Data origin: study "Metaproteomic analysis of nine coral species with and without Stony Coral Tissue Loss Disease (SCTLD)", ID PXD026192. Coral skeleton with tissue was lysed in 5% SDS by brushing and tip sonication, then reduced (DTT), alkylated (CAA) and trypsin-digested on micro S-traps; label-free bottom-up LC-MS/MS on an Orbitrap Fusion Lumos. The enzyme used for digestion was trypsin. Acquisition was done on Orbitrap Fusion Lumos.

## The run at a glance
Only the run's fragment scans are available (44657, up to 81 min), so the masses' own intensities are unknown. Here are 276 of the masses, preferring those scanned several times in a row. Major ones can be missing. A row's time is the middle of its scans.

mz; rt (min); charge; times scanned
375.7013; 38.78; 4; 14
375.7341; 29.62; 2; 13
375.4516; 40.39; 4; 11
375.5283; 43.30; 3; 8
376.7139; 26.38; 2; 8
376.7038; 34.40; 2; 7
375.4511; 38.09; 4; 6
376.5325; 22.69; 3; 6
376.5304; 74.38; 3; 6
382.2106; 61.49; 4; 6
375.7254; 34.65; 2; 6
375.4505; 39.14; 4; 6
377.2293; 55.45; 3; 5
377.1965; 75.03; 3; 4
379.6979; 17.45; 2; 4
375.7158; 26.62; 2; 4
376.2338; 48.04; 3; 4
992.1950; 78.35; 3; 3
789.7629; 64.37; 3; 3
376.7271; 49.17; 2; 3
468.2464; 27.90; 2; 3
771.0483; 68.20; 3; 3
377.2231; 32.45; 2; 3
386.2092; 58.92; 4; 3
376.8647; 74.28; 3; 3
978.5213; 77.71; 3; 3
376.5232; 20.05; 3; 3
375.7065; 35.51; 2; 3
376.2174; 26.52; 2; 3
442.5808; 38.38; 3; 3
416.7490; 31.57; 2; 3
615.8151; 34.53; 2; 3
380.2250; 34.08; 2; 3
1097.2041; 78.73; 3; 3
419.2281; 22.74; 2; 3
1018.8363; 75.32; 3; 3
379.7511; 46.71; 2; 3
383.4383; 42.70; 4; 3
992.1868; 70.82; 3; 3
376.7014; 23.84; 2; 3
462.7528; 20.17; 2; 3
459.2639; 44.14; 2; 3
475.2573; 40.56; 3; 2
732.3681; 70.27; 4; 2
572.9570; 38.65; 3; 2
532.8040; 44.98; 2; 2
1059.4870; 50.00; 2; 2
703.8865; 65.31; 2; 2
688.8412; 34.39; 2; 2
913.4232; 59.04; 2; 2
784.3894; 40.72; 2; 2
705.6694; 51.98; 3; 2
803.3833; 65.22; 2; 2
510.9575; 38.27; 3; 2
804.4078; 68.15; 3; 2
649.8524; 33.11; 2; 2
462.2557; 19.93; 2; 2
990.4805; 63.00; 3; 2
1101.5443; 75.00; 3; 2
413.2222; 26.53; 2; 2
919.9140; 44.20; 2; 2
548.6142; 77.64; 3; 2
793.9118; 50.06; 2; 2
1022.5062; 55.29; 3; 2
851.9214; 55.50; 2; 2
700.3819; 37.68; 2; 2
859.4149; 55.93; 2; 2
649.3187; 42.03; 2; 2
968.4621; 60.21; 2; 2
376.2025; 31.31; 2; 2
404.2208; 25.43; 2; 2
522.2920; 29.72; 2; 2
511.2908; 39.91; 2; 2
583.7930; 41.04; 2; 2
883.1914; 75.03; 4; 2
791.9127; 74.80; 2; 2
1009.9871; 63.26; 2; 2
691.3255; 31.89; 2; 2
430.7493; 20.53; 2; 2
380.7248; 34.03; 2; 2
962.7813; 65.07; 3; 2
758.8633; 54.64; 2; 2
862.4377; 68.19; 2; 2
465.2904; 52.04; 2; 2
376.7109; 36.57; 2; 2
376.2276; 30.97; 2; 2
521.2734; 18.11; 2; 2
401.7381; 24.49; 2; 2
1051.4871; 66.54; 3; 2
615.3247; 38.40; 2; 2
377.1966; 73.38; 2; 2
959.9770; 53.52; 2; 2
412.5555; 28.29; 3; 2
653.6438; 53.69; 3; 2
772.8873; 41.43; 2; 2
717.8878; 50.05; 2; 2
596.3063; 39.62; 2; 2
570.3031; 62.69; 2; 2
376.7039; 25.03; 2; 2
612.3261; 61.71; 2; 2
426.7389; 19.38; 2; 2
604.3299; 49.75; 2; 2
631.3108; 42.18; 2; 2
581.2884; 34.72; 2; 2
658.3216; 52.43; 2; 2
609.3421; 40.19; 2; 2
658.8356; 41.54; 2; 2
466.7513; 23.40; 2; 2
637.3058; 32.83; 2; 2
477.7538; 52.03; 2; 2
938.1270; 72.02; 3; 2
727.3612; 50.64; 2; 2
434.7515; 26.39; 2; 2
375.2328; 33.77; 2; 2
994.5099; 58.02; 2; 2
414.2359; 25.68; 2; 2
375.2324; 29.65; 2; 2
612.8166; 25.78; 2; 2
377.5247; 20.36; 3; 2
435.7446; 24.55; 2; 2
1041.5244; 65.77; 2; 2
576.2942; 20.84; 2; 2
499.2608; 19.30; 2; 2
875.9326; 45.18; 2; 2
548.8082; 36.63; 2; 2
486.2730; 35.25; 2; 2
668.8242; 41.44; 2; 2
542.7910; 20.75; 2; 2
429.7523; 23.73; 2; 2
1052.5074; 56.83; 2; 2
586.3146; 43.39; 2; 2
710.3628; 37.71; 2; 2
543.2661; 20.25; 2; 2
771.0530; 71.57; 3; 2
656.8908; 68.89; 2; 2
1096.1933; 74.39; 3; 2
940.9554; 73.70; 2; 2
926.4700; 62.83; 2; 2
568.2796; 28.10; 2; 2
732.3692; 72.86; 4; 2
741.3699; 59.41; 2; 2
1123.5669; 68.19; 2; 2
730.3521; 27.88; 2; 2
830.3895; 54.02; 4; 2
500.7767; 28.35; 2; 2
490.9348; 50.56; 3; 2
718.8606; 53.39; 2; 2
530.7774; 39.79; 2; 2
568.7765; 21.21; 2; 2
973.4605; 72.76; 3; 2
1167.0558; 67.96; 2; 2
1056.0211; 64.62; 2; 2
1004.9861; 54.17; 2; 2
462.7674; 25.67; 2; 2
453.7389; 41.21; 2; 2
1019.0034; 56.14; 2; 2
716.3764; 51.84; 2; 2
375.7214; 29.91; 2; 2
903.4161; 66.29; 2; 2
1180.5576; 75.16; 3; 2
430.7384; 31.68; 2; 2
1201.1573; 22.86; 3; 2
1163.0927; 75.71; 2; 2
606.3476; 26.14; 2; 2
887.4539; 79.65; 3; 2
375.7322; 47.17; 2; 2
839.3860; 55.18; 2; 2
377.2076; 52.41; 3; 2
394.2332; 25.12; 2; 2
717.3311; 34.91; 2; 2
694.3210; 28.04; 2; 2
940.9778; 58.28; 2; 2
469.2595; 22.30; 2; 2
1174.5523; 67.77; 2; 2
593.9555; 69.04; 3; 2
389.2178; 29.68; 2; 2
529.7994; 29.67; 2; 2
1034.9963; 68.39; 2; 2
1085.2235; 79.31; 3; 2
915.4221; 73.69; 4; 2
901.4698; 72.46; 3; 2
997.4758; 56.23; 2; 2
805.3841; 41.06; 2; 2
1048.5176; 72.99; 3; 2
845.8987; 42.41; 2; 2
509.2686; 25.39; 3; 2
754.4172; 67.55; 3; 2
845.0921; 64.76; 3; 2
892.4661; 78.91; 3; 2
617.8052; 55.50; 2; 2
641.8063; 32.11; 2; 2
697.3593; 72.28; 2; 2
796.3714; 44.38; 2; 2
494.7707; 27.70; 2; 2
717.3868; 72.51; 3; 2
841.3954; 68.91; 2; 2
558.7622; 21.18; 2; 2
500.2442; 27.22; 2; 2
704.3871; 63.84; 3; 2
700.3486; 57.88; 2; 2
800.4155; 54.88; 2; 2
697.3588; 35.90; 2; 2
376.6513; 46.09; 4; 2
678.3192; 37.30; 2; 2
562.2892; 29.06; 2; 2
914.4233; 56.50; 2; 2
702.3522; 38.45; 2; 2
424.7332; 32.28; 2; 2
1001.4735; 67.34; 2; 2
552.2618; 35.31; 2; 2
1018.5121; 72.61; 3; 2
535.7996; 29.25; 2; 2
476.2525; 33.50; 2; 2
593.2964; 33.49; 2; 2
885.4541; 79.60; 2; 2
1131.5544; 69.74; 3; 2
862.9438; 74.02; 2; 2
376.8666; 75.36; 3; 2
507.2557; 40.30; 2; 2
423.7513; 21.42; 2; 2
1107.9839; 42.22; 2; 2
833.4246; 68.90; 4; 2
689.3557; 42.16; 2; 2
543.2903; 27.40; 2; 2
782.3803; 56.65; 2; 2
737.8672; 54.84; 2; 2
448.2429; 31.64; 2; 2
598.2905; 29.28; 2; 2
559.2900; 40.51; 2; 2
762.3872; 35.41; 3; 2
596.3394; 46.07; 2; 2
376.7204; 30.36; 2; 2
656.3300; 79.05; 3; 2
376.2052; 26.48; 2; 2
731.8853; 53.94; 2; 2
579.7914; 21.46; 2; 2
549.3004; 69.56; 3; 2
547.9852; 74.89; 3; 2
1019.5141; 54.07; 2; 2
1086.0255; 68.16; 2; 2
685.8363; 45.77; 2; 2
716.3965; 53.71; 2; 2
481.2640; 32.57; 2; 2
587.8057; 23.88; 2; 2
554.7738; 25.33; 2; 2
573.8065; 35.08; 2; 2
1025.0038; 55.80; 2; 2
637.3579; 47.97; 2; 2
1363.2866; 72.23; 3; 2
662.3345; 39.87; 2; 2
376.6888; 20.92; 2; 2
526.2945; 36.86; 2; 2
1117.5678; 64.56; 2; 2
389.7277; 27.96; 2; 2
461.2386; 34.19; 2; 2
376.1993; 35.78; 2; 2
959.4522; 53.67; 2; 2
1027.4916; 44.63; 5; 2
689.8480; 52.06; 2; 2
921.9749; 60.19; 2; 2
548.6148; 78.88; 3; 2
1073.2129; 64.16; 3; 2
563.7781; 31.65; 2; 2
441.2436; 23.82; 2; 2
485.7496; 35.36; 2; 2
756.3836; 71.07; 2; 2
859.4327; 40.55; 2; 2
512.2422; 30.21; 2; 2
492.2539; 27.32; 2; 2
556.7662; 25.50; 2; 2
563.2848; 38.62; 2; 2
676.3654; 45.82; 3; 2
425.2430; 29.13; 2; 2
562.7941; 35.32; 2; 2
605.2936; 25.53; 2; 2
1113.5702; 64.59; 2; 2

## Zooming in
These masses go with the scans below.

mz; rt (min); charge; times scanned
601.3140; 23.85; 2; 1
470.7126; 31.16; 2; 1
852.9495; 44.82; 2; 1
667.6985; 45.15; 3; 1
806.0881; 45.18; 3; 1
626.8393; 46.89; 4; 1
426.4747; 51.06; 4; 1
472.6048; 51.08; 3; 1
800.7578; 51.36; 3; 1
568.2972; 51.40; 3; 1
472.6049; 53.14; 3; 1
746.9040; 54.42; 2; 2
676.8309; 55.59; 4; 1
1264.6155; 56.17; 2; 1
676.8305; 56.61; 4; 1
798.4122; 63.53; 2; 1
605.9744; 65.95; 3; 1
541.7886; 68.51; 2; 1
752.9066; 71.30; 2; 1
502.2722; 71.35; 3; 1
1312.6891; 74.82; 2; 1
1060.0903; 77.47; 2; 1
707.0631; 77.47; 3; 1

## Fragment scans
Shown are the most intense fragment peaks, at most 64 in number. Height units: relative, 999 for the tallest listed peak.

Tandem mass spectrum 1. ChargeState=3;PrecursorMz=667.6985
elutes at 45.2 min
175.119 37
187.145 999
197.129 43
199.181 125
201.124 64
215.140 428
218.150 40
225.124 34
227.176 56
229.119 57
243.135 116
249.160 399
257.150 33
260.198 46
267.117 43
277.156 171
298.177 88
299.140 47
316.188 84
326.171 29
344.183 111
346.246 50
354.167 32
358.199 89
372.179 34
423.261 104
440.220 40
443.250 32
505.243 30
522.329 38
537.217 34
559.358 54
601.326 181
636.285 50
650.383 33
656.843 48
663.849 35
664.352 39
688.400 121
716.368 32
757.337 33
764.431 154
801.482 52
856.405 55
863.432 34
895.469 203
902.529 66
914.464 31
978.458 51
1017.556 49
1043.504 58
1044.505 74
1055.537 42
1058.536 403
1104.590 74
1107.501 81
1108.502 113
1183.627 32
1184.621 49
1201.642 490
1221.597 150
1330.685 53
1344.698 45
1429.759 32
Peak identities: 187.145 a2; 197.129 b2-H2O; 201.124 y2-NH3; 215.140 b2; 218.150 y2; 225.124 int(E[Methyl]V-H2O); 229.119 int(VE); 243.135 int(E[Methyl]V); 257.150 int(LE[Methyl]); 298.177 b3-H2O; 316.188 b3; 326.171 int(VEP); 344.183 int(TIE); 346.246 y3; 354.167 int(E[Methyl]VE-H2O); 358.199 int(TLE[Methyl]); 372.179 int(E[Methyl]VE); 559.358 y5; 601.326 y11 2+; 656.843 y12-H2O 2+; 688.400 y6; 801.482 y7; 902.529 y8; 1017.556 y9; 1104.590 y10; 1183.627 y11-H2O; 1184.621 y11-NH3; 1201.642 y11; 1330.685 y12; 1429.759 y13
ID: TITLE[Methyl]VEPSDTIENVKAK
Probability correct: 0.75
Alternatives: TITLEVE[Methyl]PSDTIENVKAK [0.10]

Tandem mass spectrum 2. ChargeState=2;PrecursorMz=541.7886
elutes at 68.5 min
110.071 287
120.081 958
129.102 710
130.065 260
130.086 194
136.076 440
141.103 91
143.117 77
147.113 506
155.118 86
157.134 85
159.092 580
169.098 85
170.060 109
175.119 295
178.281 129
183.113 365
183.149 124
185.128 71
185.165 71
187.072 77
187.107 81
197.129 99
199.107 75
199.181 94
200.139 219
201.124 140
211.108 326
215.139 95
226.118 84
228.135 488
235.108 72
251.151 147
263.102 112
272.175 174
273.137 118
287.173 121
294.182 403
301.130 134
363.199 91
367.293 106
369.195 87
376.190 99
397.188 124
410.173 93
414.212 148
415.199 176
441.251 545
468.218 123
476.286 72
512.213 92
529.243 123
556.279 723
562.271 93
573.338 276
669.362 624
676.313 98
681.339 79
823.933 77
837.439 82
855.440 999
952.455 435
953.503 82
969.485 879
Peak identities: 120.081 immonium F; 129.102 y1-H2O; 130.086 y1-NH3; 147.113 y1; 159.092 immonium W; 200.139 a2; 211.108 b2-NH3; 228.135 b2; 235.108 int(DF-CO); 263.102 int(DF); 273.137 int(NW-CO); 294.182 y2; 301.130 int(NW); 376.190 int(LDF); 397.188 b3-NH3; 410.173 int(DFF); 414.212 b3; 415.199 int(WLD); 441.251 y3; 529.243 int(NWLD); 556.279 y4; 562.271 int(WLDF); 669.362 y5; 837.439 y6-H2O; 855.440 y6; 952.455 y7-NH3; 969.485 y7
ID: INWLDFFK
Probability correct: 0.99
Alternatives: nothing close

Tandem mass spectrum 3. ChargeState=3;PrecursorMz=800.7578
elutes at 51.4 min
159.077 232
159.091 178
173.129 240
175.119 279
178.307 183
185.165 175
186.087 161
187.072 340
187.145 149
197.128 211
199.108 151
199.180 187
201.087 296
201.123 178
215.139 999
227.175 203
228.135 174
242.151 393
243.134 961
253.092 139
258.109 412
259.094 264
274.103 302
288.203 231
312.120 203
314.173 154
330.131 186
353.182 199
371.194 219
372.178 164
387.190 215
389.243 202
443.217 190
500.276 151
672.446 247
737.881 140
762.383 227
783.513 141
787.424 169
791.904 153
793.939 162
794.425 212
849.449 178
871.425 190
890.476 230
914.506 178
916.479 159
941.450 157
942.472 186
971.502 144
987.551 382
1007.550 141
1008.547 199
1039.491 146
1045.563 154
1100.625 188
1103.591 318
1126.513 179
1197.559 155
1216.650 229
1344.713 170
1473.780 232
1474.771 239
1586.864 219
Peak identities: 215.139 a2; 243.134 b2; 312.120 int(EEA-H2O); 314.173 int(AEL); 330.131 int(EEA); 353.182 int(ELQ-H2O); 371.194 int(ELQ); 372.178 b3; 389.243 y3; 443.217 b4; 500.276 y4-NH3; 762.383 y6; 793.939 y13 2+; 794.425 precursor-H2O 3+; 849.449 y14-NH3 2+; 890.476 y7; 914.506 y15 2+; 1103.591 y9; 1473.780 y12; 1474.771 y12 isotope; 1586.864 y13
ID: LEEAELQIEQLNVKNMQLEK selected as M+1
Probability correct: 0.99
Alternatives: nothing close

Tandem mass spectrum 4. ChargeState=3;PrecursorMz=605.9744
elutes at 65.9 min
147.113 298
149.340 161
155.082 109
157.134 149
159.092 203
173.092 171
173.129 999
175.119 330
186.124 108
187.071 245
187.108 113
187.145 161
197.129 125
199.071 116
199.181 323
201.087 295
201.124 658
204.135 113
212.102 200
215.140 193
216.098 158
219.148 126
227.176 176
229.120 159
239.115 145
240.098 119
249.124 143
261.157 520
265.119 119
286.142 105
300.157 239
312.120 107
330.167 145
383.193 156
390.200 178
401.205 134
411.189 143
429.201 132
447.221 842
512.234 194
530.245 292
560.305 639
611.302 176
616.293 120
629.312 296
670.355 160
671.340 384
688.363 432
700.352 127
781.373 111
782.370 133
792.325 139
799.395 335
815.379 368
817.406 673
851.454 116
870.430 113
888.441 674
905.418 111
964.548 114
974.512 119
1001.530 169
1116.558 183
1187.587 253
Peak identities: 147.113 y1; 173.092 int(EA-CO); 173.129 a2; 186.124 y2-H2O; 187.071 int(AD); 187.108 y2-NH3; 201.087 int(EA); 201.124 b2; 204.135 y2; 229.120 int(EV); 261.157 y3; 300.157 int(AEV); 330.167 b3; 383.193 b4-H2O; 390.200 y4; 401.205 b4; 429.201 int(EAEV); 447.221 y5; 512.234 b5-H2O; 530.245 b5; 560.305 y6; 611.302 b6-H2O; 629.312 b6; 670.355 y7-H2O; 671.340 y7-NH3; 688.363 y7; 700.352 b7; 799.395 y16-H2O 2+; 1116.558 y11; 1187.587 y12
ID: SLEAEVAELADQLGEGGK
Probability correct: 0.99
Alternatives: nothing close

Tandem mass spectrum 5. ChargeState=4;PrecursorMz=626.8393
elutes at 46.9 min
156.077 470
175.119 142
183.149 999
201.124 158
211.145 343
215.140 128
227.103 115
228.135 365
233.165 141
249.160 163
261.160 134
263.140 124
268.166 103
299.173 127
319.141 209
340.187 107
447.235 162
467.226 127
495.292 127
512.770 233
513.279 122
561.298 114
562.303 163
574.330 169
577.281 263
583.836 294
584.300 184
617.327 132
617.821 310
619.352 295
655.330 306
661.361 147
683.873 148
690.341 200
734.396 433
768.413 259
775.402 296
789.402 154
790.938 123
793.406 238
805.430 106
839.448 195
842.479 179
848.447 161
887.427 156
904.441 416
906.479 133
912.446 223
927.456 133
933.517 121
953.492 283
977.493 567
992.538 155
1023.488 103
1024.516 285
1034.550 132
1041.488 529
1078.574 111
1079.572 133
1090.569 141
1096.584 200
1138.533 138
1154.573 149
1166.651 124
Peak identities: 268.166 b3; 583.836 y10 2+; 617.327 y5; 619.352 y11 2+; 683.873 y12 2+; 734.396 y13 2+; 790.938 y14 2+; 842.479 y7; 1166.651 y10
ID: VAPEESPTLLTEAPLNPKANREK
Probability correct: 0.90
Alternatives: nothing close

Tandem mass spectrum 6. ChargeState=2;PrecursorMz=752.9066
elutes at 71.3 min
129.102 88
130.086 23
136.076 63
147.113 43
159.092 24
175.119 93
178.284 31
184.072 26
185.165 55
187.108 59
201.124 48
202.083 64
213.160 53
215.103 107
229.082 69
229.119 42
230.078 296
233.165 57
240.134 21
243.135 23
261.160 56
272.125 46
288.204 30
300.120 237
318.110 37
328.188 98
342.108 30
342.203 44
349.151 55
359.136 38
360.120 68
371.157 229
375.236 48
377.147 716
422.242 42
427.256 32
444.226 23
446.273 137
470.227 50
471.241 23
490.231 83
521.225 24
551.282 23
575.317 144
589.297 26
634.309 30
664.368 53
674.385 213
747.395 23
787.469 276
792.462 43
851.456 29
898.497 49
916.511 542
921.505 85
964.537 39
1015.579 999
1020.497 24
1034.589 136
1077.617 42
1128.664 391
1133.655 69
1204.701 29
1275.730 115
Peak identities: 175.119 y1; 185.165 int(IV-CO); 201.124 int(SL); 202.083 a2; 213.160 int(IV); 229.119 int(VE); 230.078 b2; 233.165 int(FI-CO); 243.135 int(EL); 261.160 int(FI); 288.204 y2; 342.203 int(IVE); 349.151 a3; 359.136 b3-H2O; 360.120 b3-NH3; 375.236 y3; 377.147 b3; 446.273 y4; 490.231 b4; 575.317 y5; 589.297 b5; 674.385 y6; 787.469 y7; 898.497 y8-H2O; 916.511 y8; 1015.579 y9; 1128.664 y10; 1275.730 y11
ID: NDFIVELVEASLR
Probability correct: 0.99
Alternatives: nothing close

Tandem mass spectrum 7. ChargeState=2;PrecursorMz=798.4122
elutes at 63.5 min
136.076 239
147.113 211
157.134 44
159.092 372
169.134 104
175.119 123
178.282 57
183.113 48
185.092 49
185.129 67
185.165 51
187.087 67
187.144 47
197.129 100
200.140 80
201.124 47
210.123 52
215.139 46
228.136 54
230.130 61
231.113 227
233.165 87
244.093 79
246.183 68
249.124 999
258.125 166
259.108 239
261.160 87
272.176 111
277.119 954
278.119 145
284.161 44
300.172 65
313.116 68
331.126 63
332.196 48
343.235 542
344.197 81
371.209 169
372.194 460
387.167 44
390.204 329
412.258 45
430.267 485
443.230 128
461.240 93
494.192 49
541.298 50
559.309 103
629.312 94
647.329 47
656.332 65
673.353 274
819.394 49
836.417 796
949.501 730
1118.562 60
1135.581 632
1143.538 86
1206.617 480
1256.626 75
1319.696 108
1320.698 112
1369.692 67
Peak identities: 136.076 immonium Y; 147.113 y1; 157.134 int(LA-CO); 159.092 immonium W; 169.134 int(PV-CO); 185.092 int(SP); 185.129 int(LA); 197.129 int(PV); 230.130 int(AW-CO); 233.165 int(FL-CO); 244.093 int(NE); 246.183 y2; 249.124 a2; 258.125 int(AW); 259.108 b2-H2O; 261.160 int(FL); 272.176 int(WL-CO); 277.119 b2; 284.161 int(SPV); 300.172 int(WL); 313.116 int(NES-H2O); 331.126 int(NES); 332.196 int(FLA); 343.235 y3; 371.209 int(LAW); 372.194 b3-H2O; 390.204 b3; 412.258 y4-H2O; 430.267 y4; 443.230 b4-H2O; 461.240 b4; 494.192 int(YNES); 541.298 y5-H2O; 559.309 y5; 629.312 b5-H2O; 656.332 y6-NH3; 673.353 y6; 819.394 y7-NH3; 836.417 y7; 949.501 y8; 1118.562 y9-NH3; 1135.581 y9; 1206.617 y10; 1319.696 y11; 1320.698 y11 isotope
ID: EFLAWLYNESPVK
Probability correct: 0.99
Alternatives: nothing close

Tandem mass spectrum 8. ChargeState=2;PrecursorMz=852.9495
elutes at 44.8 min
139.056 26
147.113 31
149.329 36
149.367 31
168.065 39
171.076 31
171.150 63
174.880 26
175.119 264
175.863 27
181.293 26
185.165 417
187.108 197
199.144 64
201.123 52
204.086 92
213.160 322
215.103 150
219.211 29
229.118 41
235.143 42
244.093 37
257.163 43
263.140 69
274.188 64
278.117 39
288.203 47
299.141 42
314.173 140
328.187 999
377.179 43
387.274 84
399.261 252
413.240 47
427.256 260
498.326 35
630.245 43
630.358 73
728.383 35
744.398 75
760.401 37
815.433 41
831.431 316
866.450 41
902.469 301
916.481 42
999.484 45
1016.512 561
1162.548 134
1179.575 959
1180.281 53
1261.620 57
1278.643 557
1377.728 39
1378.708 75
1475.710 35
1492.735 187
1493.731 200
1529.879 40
Peak identities: 171.150 int(VV-CO); 175.119 y1; 185.165 a2; 187.108 int(VD-CO); 199.144 int(VV); 213.160 b2; 215.103 int(VD); 235.143 int(VY-CO); 244.093 int(NE); 257.163 y2-NH3; 263.140 int(VY); 274.188 y2; 314.173 int(VDV); 328.187 b3; 377.179 int(VYN); 387.274 y3; 399.261 a4; 413.240 int(VDVV); 427.256 b4; 630.358 y5; 744.398 y6; 831.431 y7; 902.469 y8; 999.484 y9-NH3; 1016.512 y9; 1162.548 y10-NH3; 1179.575 y10; 1261.620 y11-NH3; 1278.643 y11; 1475.710 y13-NH3; 1492.735 y13; 1493.731 y13 isotope
ID: IVDVVYNASNNELVR
Probability correct: 0.99
Alternatives: nothing close

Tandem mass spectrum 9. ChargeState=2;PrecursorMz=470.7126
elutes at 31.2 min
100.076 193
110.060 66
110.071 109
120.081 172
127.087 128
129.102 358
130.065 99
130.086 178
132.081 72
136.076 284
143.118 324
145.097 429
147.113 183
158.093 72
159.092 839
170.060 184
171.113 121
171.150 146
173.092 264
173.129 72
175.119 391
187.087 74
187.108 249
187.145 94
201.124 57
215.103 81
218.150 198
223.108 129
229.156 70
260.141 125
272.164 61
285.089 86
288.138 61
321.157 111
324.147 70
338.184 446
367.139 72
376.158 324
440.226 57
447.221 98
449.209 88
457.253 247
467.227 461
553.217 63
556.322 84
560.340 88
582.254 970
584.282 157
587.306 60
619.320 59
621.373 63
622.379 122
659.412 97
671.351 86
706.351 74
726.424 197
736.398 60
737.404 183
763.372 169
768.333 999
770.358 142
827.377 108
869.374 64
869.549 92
Peak identities: 136.076 immonium Y; 145.097 a2; 158.093 y1-NH3; 159.092 immonium W; 173.092 b2; 175.119 y1; 321.157 y2-NH3; 338.184 y2; 376.158 y5-NH3 2+; 467.227 y3; 582.254 y4; 768.333 y5; 869.374 y6
ID: ATWDEYR
Probability correct: 0.99
Alternatives: nothing close

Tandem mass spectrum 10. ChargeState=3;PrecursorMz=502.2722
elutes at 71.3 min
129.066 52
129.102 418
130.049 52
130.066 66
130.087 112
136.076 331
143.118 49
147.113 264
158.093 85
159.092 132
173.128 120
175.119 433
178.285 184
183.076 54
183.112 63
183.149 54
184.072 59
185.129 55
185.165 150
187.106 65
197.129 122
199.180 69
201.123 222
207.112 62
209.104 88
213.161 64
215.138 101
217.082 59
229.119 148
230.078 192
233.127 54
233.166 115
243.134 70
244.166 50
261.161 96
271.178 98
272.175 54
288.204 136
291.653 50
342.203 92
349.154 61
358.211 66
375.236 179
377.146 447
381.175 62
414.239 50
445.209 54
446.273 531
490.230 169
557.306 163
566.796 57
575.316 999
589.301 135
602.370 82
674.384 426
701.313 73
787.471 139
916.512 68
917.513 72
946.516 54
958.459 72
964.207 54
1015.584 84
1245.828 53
Same neutral mass as scan 6, in a different charge state and at about the same time. Shared peaks include scan 6's y2, y3, y4, y5, y6, y7, y8 and y9.
Peak identities: 158.093 y1-NH3; 173.128 int(SL-CO); 175.119 y1; 183.112 int(SL-H2O); 185.165 int(IV-CO); 201.123 int(SL); 213.161 int(IV); 215.138 int(EL-CO); 229.119 int(VE); 230.078 b2; 233.166 int(FI-CO); 243.134 int(EL); 261.161 int(FI); 271.178 y2-NH3; 288.204 y2; 342.203 int(IVE); 349.154 a3; 358.211 y3-NH3; 375.236 y3; 377.146 b3; 446.273 y4; 490.230 b4; 557.306 y5-H2O; 575.316 y5; 589.301 b5; 674.384 y6; 701.313 b6-NH3; 787.471 y7; 916.512 y8; 917.513 y8 isotope; 1015.584 y9
ID: NDFIVELVEASLR
Probability correct: 0.99
Alternatives: nothing close

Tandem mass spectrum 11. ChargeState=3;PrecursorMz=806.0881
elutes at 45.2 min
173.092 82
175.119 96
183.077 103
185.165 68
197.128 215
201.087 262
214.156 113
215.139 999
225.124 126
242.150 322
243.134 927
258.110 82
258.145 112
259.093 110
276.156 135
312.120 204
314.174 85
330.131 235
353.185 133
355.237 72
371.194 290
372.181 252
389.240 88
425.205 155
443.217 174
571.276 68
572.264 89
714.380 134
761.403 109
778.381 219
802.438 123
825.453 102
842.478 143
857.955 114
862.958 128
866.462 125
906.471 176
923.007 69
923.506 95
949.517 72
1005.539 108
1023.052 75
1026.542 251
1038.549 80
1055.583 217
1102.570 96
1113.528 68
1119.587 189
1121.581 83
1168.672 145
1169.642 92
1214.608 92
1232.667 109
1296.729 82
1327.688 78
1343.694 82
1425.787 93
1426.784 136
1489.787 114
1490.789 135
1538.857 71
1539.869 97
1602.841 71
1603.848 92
Peak identities: 173.092 int(EA-CO); 183.077 int(EA-H2O); 201.087 int(EA); 214.156 int(LQ-CO); 215.139 a2; 225.124 b2-H2O; 242.150 int(LQ); 243.134 b2; 258.110 int(EQ); 258.145 y2-H2O; 259.093 int(EE); 276.156 y2; 312.120 int(EEA-H2O); 314.174 int(AEL); 330.131 int(EEA); 353.185 int(ELQ-H2O); 355.237 int(LQI); 371.194 int(ELQ); 372.181 b3; 389.240 y3; 425.205 b4-H2O; 443.217 b4; 572.264 b5; 714.380 y6-CH4SO; 778.381 y6; 842.478 y7-CH4SO; 906.471 y7; 1005.539 y8; 1055.583 y9-CH4SO; 1102.570 y9-NH3; 1119.587 y9; 1168.672 y10-CH4SO; 1232.667 y10; 1296.729 y11-CH4SO; 1343.694 y11-NH3; 1489.787 y12; 1490.789 y12 isotope; 1538.857 y13-CH4SO; 1539.869 y13-CH4SO isotope; 1602.841 y13; 1603.848 y13 isotope
ID: LEEAELQIEQLNVKNM[Oxidation]QLEK selected as M+1
Probability correct: 0.80
Alternatives: LEEAELQ[Deamidated]IEQLNVKNM[Oxidation]QLEK [0.15]

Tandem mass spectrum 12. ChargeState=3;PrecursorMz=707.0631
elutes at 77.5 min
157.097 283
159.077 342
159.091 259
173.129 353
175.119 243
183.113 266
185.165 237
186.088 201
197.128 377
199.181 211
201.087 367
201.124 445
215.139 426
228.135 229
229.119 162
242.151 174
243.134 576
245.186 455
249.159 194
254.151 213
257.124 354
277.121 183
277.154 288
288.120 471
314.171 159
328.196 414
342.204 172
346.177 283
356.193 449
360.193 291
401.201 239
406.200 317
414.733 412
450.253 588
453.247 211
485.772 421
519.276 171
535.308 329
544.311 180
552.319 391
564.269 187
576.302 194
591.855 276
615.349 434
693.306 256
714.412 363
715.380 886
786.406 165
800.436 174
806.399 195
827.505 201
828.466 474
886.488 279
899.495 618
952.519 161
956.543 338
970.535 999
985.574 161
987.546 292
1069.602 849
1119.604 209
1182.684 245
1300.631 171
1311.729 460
Peak identities: 157.097 b2; 186.088 int(GAG); 228.135 b3; 242.151 int(AAV); 245.186 y2; 257.124 int(GAGA); 288.120 int(SAE); 314.171 int(AEI); 328.196 a5; 342.204 int(VLE); 356.193 b5; 360.193 int(PVY); 401.201 int(LSAE); 406.200 int(LEY); 453.247 b6; 544.311 int(PVYLA); 552.319 b7; 615.349 int(PVYLAA); 715.380 b8; 828.466 b9; 899.495 b10; 952.519 b11-H2O; 970.535 b11; 1069.602 b12; 1182.684 b13; 1311.729 b14
ID: VGAGAPVYLAAVLEYLSAEIL
Probability correct: 0.99
Alternatives: nothing close

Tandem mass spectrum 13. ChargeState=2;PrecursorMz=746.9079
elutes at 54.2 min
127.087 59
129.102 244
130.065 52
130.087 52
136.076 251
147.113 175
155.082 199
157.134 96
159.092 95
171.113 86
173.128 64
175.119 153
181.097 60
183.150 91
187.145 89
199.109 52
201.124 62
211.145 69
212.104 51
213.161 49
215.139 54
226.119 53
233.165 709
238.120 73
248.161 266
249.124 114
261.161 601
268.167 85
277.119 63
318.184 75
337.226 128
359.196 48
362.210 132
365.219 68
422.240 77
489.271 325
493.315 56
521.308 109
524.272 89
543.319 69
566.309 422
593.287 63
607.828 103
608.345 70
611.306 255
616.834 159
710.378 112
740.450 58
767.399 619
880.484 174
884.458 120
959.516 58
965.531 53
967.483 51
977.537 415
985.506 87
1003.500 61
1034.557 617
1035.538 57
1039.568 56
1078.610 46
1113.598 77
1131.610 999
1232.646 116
Peak identities: none made
ID: no confident match

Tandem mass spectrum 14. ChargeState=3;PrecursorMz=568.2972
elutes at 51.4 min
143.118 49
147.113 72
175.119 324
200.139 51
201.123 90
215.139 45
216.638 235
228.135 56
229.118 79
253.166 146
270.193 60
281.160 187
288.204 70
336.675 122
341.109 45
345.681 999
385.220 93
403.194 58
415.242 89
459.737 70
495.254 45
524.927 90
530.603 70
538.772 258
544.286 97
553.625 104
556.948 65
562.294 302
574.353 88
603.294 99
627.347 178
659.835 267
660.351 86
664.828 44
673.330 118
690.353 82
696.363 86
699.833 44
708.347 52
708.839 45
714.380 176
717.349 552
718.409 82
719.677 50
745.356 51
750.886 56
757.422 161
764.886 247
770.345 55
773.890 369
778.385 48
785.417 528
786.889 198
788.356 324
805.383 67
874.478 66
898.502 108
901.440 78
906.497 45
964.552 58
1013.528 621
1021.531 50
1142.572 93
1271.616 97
Peak identities: 175.119 y1; 201.123 int(DL-CO); 216.638 y3 2+; 229.118 int(DL); 253.166 b2-NH3; 270.193 b2; 281.160 y4 2+; 336.675 y5-H2O 2+; 345.681 y5 2+; 385.220 b3; 403.194 y6 2+; 415.242 y3-NH3; 459.737 y7 2+; 495.254 y8 2+; 530.603 y13 3+; 538.772 y9 2+; 544.286 y4-NH3; 562.294 precursor-H2O 3+; 603.294 y10 2+; 627.347 b5; 659.835 y11 2+; 673.330 y5-NH3; 690.353 y5; 696.363 b6-H2O; 708.347 y12-H2O 2+; 708.839 y12-NH3 2+; 714.380 b6; 717.349 y12 2+; 757.422 a7; 764.886 b13 2+; 785.417 b7; 786.889 y13-NH3 2+; 788.356 y6-NH3; 805.383 y6; 898.502 b8; 901.440 y7-NH3; 1013.528 b9; 1142.572 b10; 1271.616 b11
ID: IRDLESALDEETRR
Probability correct: 0.99
Alternatives: nothing close

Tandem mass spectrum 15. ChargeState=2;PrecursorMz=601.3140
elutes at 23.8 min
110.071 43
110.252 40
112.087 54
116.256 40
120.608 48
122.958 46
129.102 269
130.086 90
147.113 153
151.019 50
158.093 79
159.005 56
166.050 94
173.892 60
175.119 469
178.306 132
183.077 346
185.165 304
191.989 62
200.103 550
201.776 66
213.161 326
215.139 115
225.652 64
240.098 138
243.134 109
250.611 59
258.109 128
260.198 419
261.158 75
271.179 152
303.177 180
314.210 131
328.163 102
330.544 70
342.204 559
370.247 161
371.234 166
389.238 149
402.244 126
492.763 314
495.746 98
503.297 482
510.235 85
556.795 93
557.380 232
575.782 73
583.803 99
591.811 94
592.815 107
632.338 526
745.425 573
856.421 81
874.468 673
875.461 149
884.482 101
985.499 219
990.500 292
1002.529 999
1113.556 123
Peak identities: 112.087 immonium R-NH3; 158.093 y1-NH3; 175.119 y1; 183.077 b2-NH3; 200.103 b2; 215.139 int(EL-CO); 240.098 int(QE-H2O); 243.134 int(EL); 258.109 int(QE); 303.177 y2; 328.163 b3; 402.244 y3; 492.763 y8-H2O 2+; 503.297 y4; 556.795 y9-H2O 2+; 632.338 y5; 745.425 y6; 874.468 y7; 985.499 y8-NH3; 1002.529 y8; 1113.556 y9-NH3
ID: AQQELETVQR
Probability correct: 0.99
Alternatives: nothing close

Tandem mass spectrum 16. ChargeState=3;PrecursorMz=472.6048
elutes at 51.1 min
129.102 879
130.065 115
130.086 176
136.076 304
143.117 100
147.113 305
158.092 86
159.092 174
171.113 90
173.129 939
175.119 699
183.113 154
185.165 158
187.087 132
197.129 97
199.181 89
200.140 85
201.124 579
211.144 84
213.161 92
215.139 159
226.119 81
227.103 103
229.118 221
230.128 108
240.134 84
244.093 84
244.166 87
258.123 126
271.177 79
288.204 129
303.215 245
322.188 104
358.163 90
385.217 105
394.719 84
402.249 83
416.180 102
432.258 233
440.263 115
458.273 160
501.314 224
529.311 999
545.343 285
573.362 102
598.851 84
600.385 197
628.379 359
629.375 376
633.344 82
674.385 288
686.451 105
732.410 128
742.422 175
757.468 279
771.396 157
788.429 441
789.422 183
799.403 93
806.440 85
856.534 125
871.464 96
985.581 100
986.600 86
Peak identities: 158.092 y1-NH3; 175.119 y1; 303.215 y2; 394.719 y6 2+; 432.258 y3; 440.263 b4-H2O; 458.273 b4; 501.314 a5; 529.311 b5; 545.343 y4; 600.385 a6; 628.379 b6; 674.385 y5; 742.422 b7; 771.396 y6-NH3; 788.429 y6; 871.464 b8
ID: RLTSAVNEIEKR
Probability correct: 0.99
Alternatives: nothing close

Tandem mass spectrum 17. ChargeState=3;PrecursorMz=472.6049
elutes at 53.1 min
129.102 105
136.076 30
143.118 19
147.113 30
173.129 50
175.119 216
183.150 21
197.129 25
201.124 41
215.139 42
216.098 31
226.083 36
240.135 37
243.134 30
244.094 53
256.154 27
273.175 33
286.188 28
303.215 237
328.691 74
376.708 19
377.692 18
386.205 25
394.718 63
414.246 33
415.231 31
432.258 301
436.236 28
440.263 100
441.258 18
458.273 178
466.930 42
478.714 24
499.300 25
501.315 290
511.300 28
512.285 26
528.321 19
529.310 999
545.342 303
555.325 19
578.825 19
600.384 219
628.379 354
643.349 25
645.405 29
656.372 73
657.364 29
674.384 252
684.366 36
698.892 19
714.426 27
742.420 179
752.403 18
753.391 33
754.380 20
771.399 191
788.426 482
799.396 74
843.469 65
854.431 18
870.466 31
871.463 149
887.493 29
Same precursor as scan 16, but 2 min later. Recurring here: that scan's b8, y1, y2, y3, y4, y5, y6 and y6 2+.
Peak identities: 175.119 y1; 197.129 int(LT-H2O); 215.139 int(LT); 216.098 int(NE-CO); 226.083 int(NE-H2O); 243.134 int(EI); 244.094 int(NE); 256.154 b5-H2O 2+; 273.175 y4 2+; 286.188 y2-NH3; 303.215 y2; 328.691 y5-H2O 2+; 386.205 y6-NH3 2+; 394.718 y6 2+; 414.246 y3-H2O; 415.231 y3-NH3; 432.258 y3; 436.236 b8 2+; 440.263 b4-H2O; 458.273 b4; 466.930 precursor-NH3 3+; 501.315 a5; 511.300 b5-H2O; 512.285 b5-NH3; 529.310 b5; 545.342 y4; 600.384 a6; 628.379 b6; 656.372 y5-H2O; 657.364 y5-NH3; 674.384 y5; 714.426 a7; 742.420 b7; 771.399 y6-NH3; 788.426 y6; 843.469 a8; 854.431 b8-NH3; 870.466 y7-NH3; 871.463 b8; 887.493 y7
ID: RLTSAVNEIEKR
Probability correct: 0.99
Alternatives: nothing close

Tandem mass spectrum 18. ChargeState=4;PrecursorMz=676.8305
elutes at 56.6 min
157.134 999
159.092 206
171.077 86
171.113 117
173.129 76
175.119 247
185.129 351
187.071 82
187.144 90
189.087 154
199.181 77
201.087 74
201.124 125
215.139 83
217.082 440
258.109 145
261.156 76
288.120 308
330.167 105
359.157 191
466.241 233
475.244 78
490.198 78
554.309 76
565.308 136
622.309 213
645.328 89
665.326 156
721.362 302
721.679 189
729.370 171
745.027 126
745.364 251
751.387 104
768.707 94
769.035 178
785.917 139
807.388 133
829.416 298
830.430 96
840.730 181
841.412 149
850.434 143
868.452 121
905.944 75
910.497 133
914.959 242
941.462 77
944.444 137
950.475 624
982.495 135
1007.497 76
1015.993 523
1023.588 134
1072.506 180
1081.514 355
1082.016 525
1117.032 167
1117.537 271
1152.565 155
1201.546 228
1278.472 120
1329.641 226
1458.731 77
Peak identities: 157.134 a2; 171.077 int(TS-H2O); 175.119 y1; 185.129 b2; 187.071 int(DA); 187.144 int(IT-CO); 189.087 int(TS); 201.087 int(AE); 215.139 int(IT); 217.082 int(TD); 258.109 int(EQ); 288.120 int(TDA); 330.167 int(ITD); 359.157 int(TDAA); 665.326 y11 2+; 729.370 y12 2+; 745.027 y19 3+; 745.364 y19 3+ isotope; 768.707 y20 3+; 769.035 y20 3+ isotope; 785.917 y13 2+; 829.416 y7; 840.730 y22 3+; 850.434 y14 2+; 905.944 y15-H2O 2+; 914.959 y15 2+; 941.462 y16-H2O 2+; 944.444 y8; 950.475 y16 2+; 1015.993 y17 2+; 1072.506 y9; 1081.514 y18 2+; 1082.016 y18 2+ isotope; 1117.032 y19 2+; 1117.537 y19 2+ isotope; 1152.565 y20 2+; 1201.546 y10; 1329.641 y11
ID: AITDAAMMAEELKKEQDTSAH[Oxidation]LER
Probability correct: 0.40
Alternatives: nothing close

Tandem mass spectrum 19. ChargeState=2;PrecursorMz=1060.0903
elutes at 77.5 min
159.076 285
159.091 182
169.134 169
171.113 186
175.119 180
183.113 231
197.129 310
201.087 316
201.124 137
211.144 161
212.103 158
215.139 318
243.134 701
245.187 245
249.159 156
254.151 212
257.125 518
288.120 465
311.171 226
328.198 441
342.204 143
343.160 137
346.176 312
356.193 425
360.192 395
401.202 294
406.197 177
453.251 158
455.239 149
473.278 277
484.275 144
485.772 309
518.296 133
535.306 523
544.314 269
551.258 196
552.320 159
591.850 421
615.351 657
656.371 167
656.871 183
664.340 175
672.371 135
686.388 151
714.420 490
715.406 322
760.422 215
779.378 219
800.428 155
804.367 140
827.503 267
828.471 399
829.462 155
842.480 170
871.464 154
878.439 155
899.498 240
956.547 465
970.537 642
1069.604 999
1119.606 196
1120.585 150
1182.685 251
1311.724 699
The same neutral mass as scan 12, at another charge and at about the same time. The peaks in common include scan 12's b7, b9, b10, b11, b12, b13, b14 and y2.
Peak identities: 245.187 y2; 257.125 int(GAGA); 288.120 int(SAE); 328.198 a5; 342.204 int(VLE); 356.193 b5; 360.192 int(PVY); 401.202 int(LSAE); 406.197 int(LEY); 453.251 b6; 473.278 int(PVYL); 544.314 int(PVYLA); 552.320 b7; 615.351 int(PVYLAA); 828.471 b9; 899.498 b10; 970.537 b11; 1069.604 b12; 1182.685 b13; 1311.724 b14
ID: VGAGAPVYLAAVLEYLSAEIL
Probability correct: 0.99
Alternatives: nothing close

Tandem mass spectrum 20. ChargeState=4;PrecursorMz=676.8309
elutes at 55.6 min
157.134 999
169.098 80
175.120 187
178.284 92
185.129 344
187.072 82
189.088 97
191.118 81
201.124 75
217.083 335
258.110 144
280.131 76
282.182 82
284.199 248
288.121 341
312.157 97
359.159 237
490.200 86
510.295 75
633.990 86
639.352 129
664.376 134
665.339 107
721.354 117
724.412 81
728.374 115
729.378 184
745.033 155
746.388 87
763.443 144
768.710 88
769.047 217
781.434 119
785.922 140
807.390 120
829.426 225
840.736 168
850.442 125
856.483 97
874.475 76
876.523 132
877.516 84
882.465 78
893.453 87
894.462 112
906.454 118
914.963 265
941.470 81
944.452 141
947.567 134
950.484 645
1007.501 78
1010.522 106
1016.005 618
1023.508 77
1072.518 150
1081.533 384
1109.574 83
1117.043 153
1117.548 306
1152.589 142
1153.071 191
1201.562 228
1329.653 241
Peak identities: 157.134 a2; 175.120 y1; 185.129 b2; 187.072 int(DA); 189.088 int(TS); 217.083 int(TD); 258.110 int(EQ); 288.121 int(TDA); 359.159 int(TDAA); 633.990 y16 3+; 721.354 y18 3+; 728.374 y6; 729.378 y12 2+; 745.033 y19 3+; 768.710 y20 3+; 769.047 y20 3+ isotope; 785.922 y13 2+; 829.426 y7; 840.736 y22 3+; 850.442 y14 2+; 906.454 y15-NH3 2+; 914.963 y15 2+; 941.470 y16-H2O 2+; 944.452 y8; 950.484 y16 2+; 1007.501 y17-NH3 2+; 1016.005 y17 2+; 1072.518 y9; 1081.533 y18 2+; 1117.043 y19 2+; 1117.548 y19 2+ isotope; 1201.562 y10; 1329.653 y11
ID: AITDAAMMAEELKKEQDTSAH[Oxidation]LER
Probability correct: 0.70
Alternatives: nothing close

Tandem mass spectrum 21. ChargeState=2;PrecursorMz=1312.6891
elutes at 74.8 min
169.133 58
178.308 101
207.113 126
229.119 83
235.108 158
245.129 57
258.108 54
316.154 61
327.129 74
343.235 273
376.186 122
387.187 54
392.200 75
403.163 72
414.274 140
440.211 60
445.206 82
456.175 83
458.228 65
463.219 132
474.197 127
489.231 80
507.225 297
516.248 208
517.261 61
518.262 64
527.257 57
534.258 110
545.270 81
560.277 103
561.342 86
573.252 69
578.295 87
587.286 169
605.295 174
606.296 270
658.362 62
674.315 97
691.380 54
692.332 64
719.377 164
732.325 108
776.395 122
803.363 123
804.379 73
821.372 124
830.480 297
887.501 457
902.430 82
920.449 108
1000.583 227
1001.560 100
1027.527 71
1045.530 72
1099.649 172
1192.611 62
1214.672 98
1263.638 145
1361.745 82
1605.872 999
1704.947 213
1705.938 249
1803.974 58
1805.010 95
Peak identities: 207.113 a2; 229.119 int(LD); 235.108 b2; 245.129 int(PF); 258.108 int(DAA); 316.154 int(SEV); 343.235 y3; 376.186 int(FLD); 387.187 int(ASEV); 392.200 int(PFF); 414.274 y4; 445.206 b4-H2O; 463.219 b4; 507.225 int(PFFD); 516.248 b5-H2O; 534.258 b5; 561.342 y5; 587.286 b6-H2O; 605.295 b6; 606.296 int(PFFDV); 674.315 b7-H2O; 692.332 b7; 719.377 int(PFFDVL); 803.363 b8-H2O; 821.372 b8; 830.480 y8; 887.501 y9; 902.430 b9-H2O; 920.449 b9; 1000.583 y10; 1099.649 y11; 1214.672 y12; 1263.638 b12; 1361.745 y13; 1605.872 y15; 1704.947 y16; 1705.938 y16 isotope
ID: SFLDAASEVVPFFDVLGPTAFAPVK
Probability correct: 0.99
Alternatives: nothing close

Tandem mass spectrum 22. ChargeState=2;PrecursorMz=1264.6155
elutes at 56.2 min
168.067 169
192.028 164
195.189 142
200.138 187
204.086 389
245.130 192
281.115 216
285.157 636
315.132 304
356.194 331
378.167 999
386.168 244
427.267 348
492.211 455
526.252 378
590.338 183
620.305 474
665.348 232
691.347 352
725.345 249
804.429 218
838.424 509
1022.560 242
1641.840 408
Peak identities: 245.130 int(PF); 281.115 y2; 285.157 b3; 315.132 int(NAE); 356.194 b4; 378.167 y3; 386.168 int(ADQA); 427.267 int(IAKN); 492.211 y4; 526.252 int(PLEAD); 620.305 y5; 691.347 y6; 804.429 y7; 1641.840 y15
ID: AVNAEGESEPLEADQAIIAKNPFD
Probability correct: 0.90
Alternatives: nothing close

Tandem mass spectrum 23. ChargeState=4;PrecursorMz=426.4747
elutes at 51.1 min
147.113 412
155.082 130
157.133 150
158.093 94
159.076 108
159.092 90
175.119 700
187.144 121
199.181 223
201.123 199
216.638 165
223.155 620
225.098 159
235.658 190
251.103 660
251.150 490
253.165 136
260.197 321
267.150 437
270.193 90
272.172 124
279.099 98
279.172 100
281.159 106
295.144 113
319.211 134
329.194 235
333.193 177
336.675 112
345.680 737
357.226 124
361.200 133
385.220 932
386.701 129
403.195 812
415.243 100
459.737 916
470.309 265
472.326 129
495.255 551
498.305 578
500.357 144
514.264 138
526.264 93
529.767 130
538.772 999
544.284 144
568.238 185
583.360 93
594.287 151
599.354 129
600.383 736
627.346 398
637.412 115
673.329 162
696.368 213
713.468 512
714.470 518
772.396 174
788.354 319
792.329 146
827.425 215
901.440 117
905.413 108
The same neutral mass as scan 14, in a different charge state and at about the same time. Shared peaks include scan 14's y1, y3 2+, y4 2+, y5 2+, y6 2+, y7 2+, y8 2+ and y9 2+.
Peak identities: 158.093 y1-NH3; 159.076 int(SA); 175.119 y1; 216.638 y3 2+; 253.165 b2-NH3; 270.193 b2; 281.159 y4 2+; 336.675 y5-H2O 2+; 345.680 y5 2+; 357.226 a3; 385.220 b3; 403.195 y6 2+; 415.243 y3-NH3; 459.737 y7 2+; 470.309 a4; 495.255 y8 2+; 498.305 b4; 514.264 int(RDLE); 529.767 y9-H2O 2+; 538.772 y9 2+; 544.284 y4-NH3; 594.287 y10-H2O 2+; 599.354 a5; 627.346 b5; 673.329 y5-NH3; 696.368 b6-H2O; 788.354 y6-NH3; 901.440 y7-NH3
ID: IRDLESALDEETRR
Probability correct: 0.99
Alternatives: nothing close

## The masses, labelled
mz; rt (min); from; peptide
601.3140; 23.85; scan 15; AQQELETVQR
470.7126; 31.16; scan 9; ATWDEYR
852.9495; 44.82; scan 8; IVDVVYNASNNELVR
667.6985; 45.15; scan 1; TITLE[Methyl]VEPSDTIENVKAK (site uncertain)
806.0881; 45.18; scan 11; LEEAELQIEQLNVKNM[Oxidation]QLEK selected as M+1 (uncertain)
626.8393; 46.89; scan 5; VAPEESPTLLTEAPLNPKANREK
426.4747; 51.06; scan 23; IRDLESALDEETRR
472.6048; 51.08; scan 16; RLTSAVNEIEKR
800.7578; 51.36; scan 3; LEEAELQIEQLNVKNMQLEK selected as M+1
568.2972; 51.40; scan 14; IRDLESALDEETRR
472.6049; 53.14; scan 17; RLTSAVNEIEKR
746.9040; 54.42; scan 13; unknown
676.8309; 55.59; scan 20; AITDAAMMAEELKKEQDTSAH[Oxidation]LER (uncertain)
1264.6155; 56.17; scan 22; AVNAEGESEPLEADQAIIAKNPFD
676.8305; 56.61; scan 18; AITDAAMMAEELKKEQDTSAH[Oxidation]LER (only a guess)
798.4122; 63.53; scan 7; EFLAWLYNESPVK
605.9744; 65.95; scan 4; SLEAEVAELADQLGEGGK
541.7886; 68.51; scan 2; INWLDFFK
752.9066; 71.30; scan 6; NDFIVELVEASLR
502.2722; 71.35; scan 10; NDFIVELVEASLR
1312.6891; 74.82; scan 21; SFLDAASEVVPFFDVLGPTAFAPVK
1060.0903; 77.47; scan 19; VGAGAPVYLAAVLEYLSAEIL
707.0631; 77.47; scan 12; VGAGAPVYLAAVLEYLSAEIL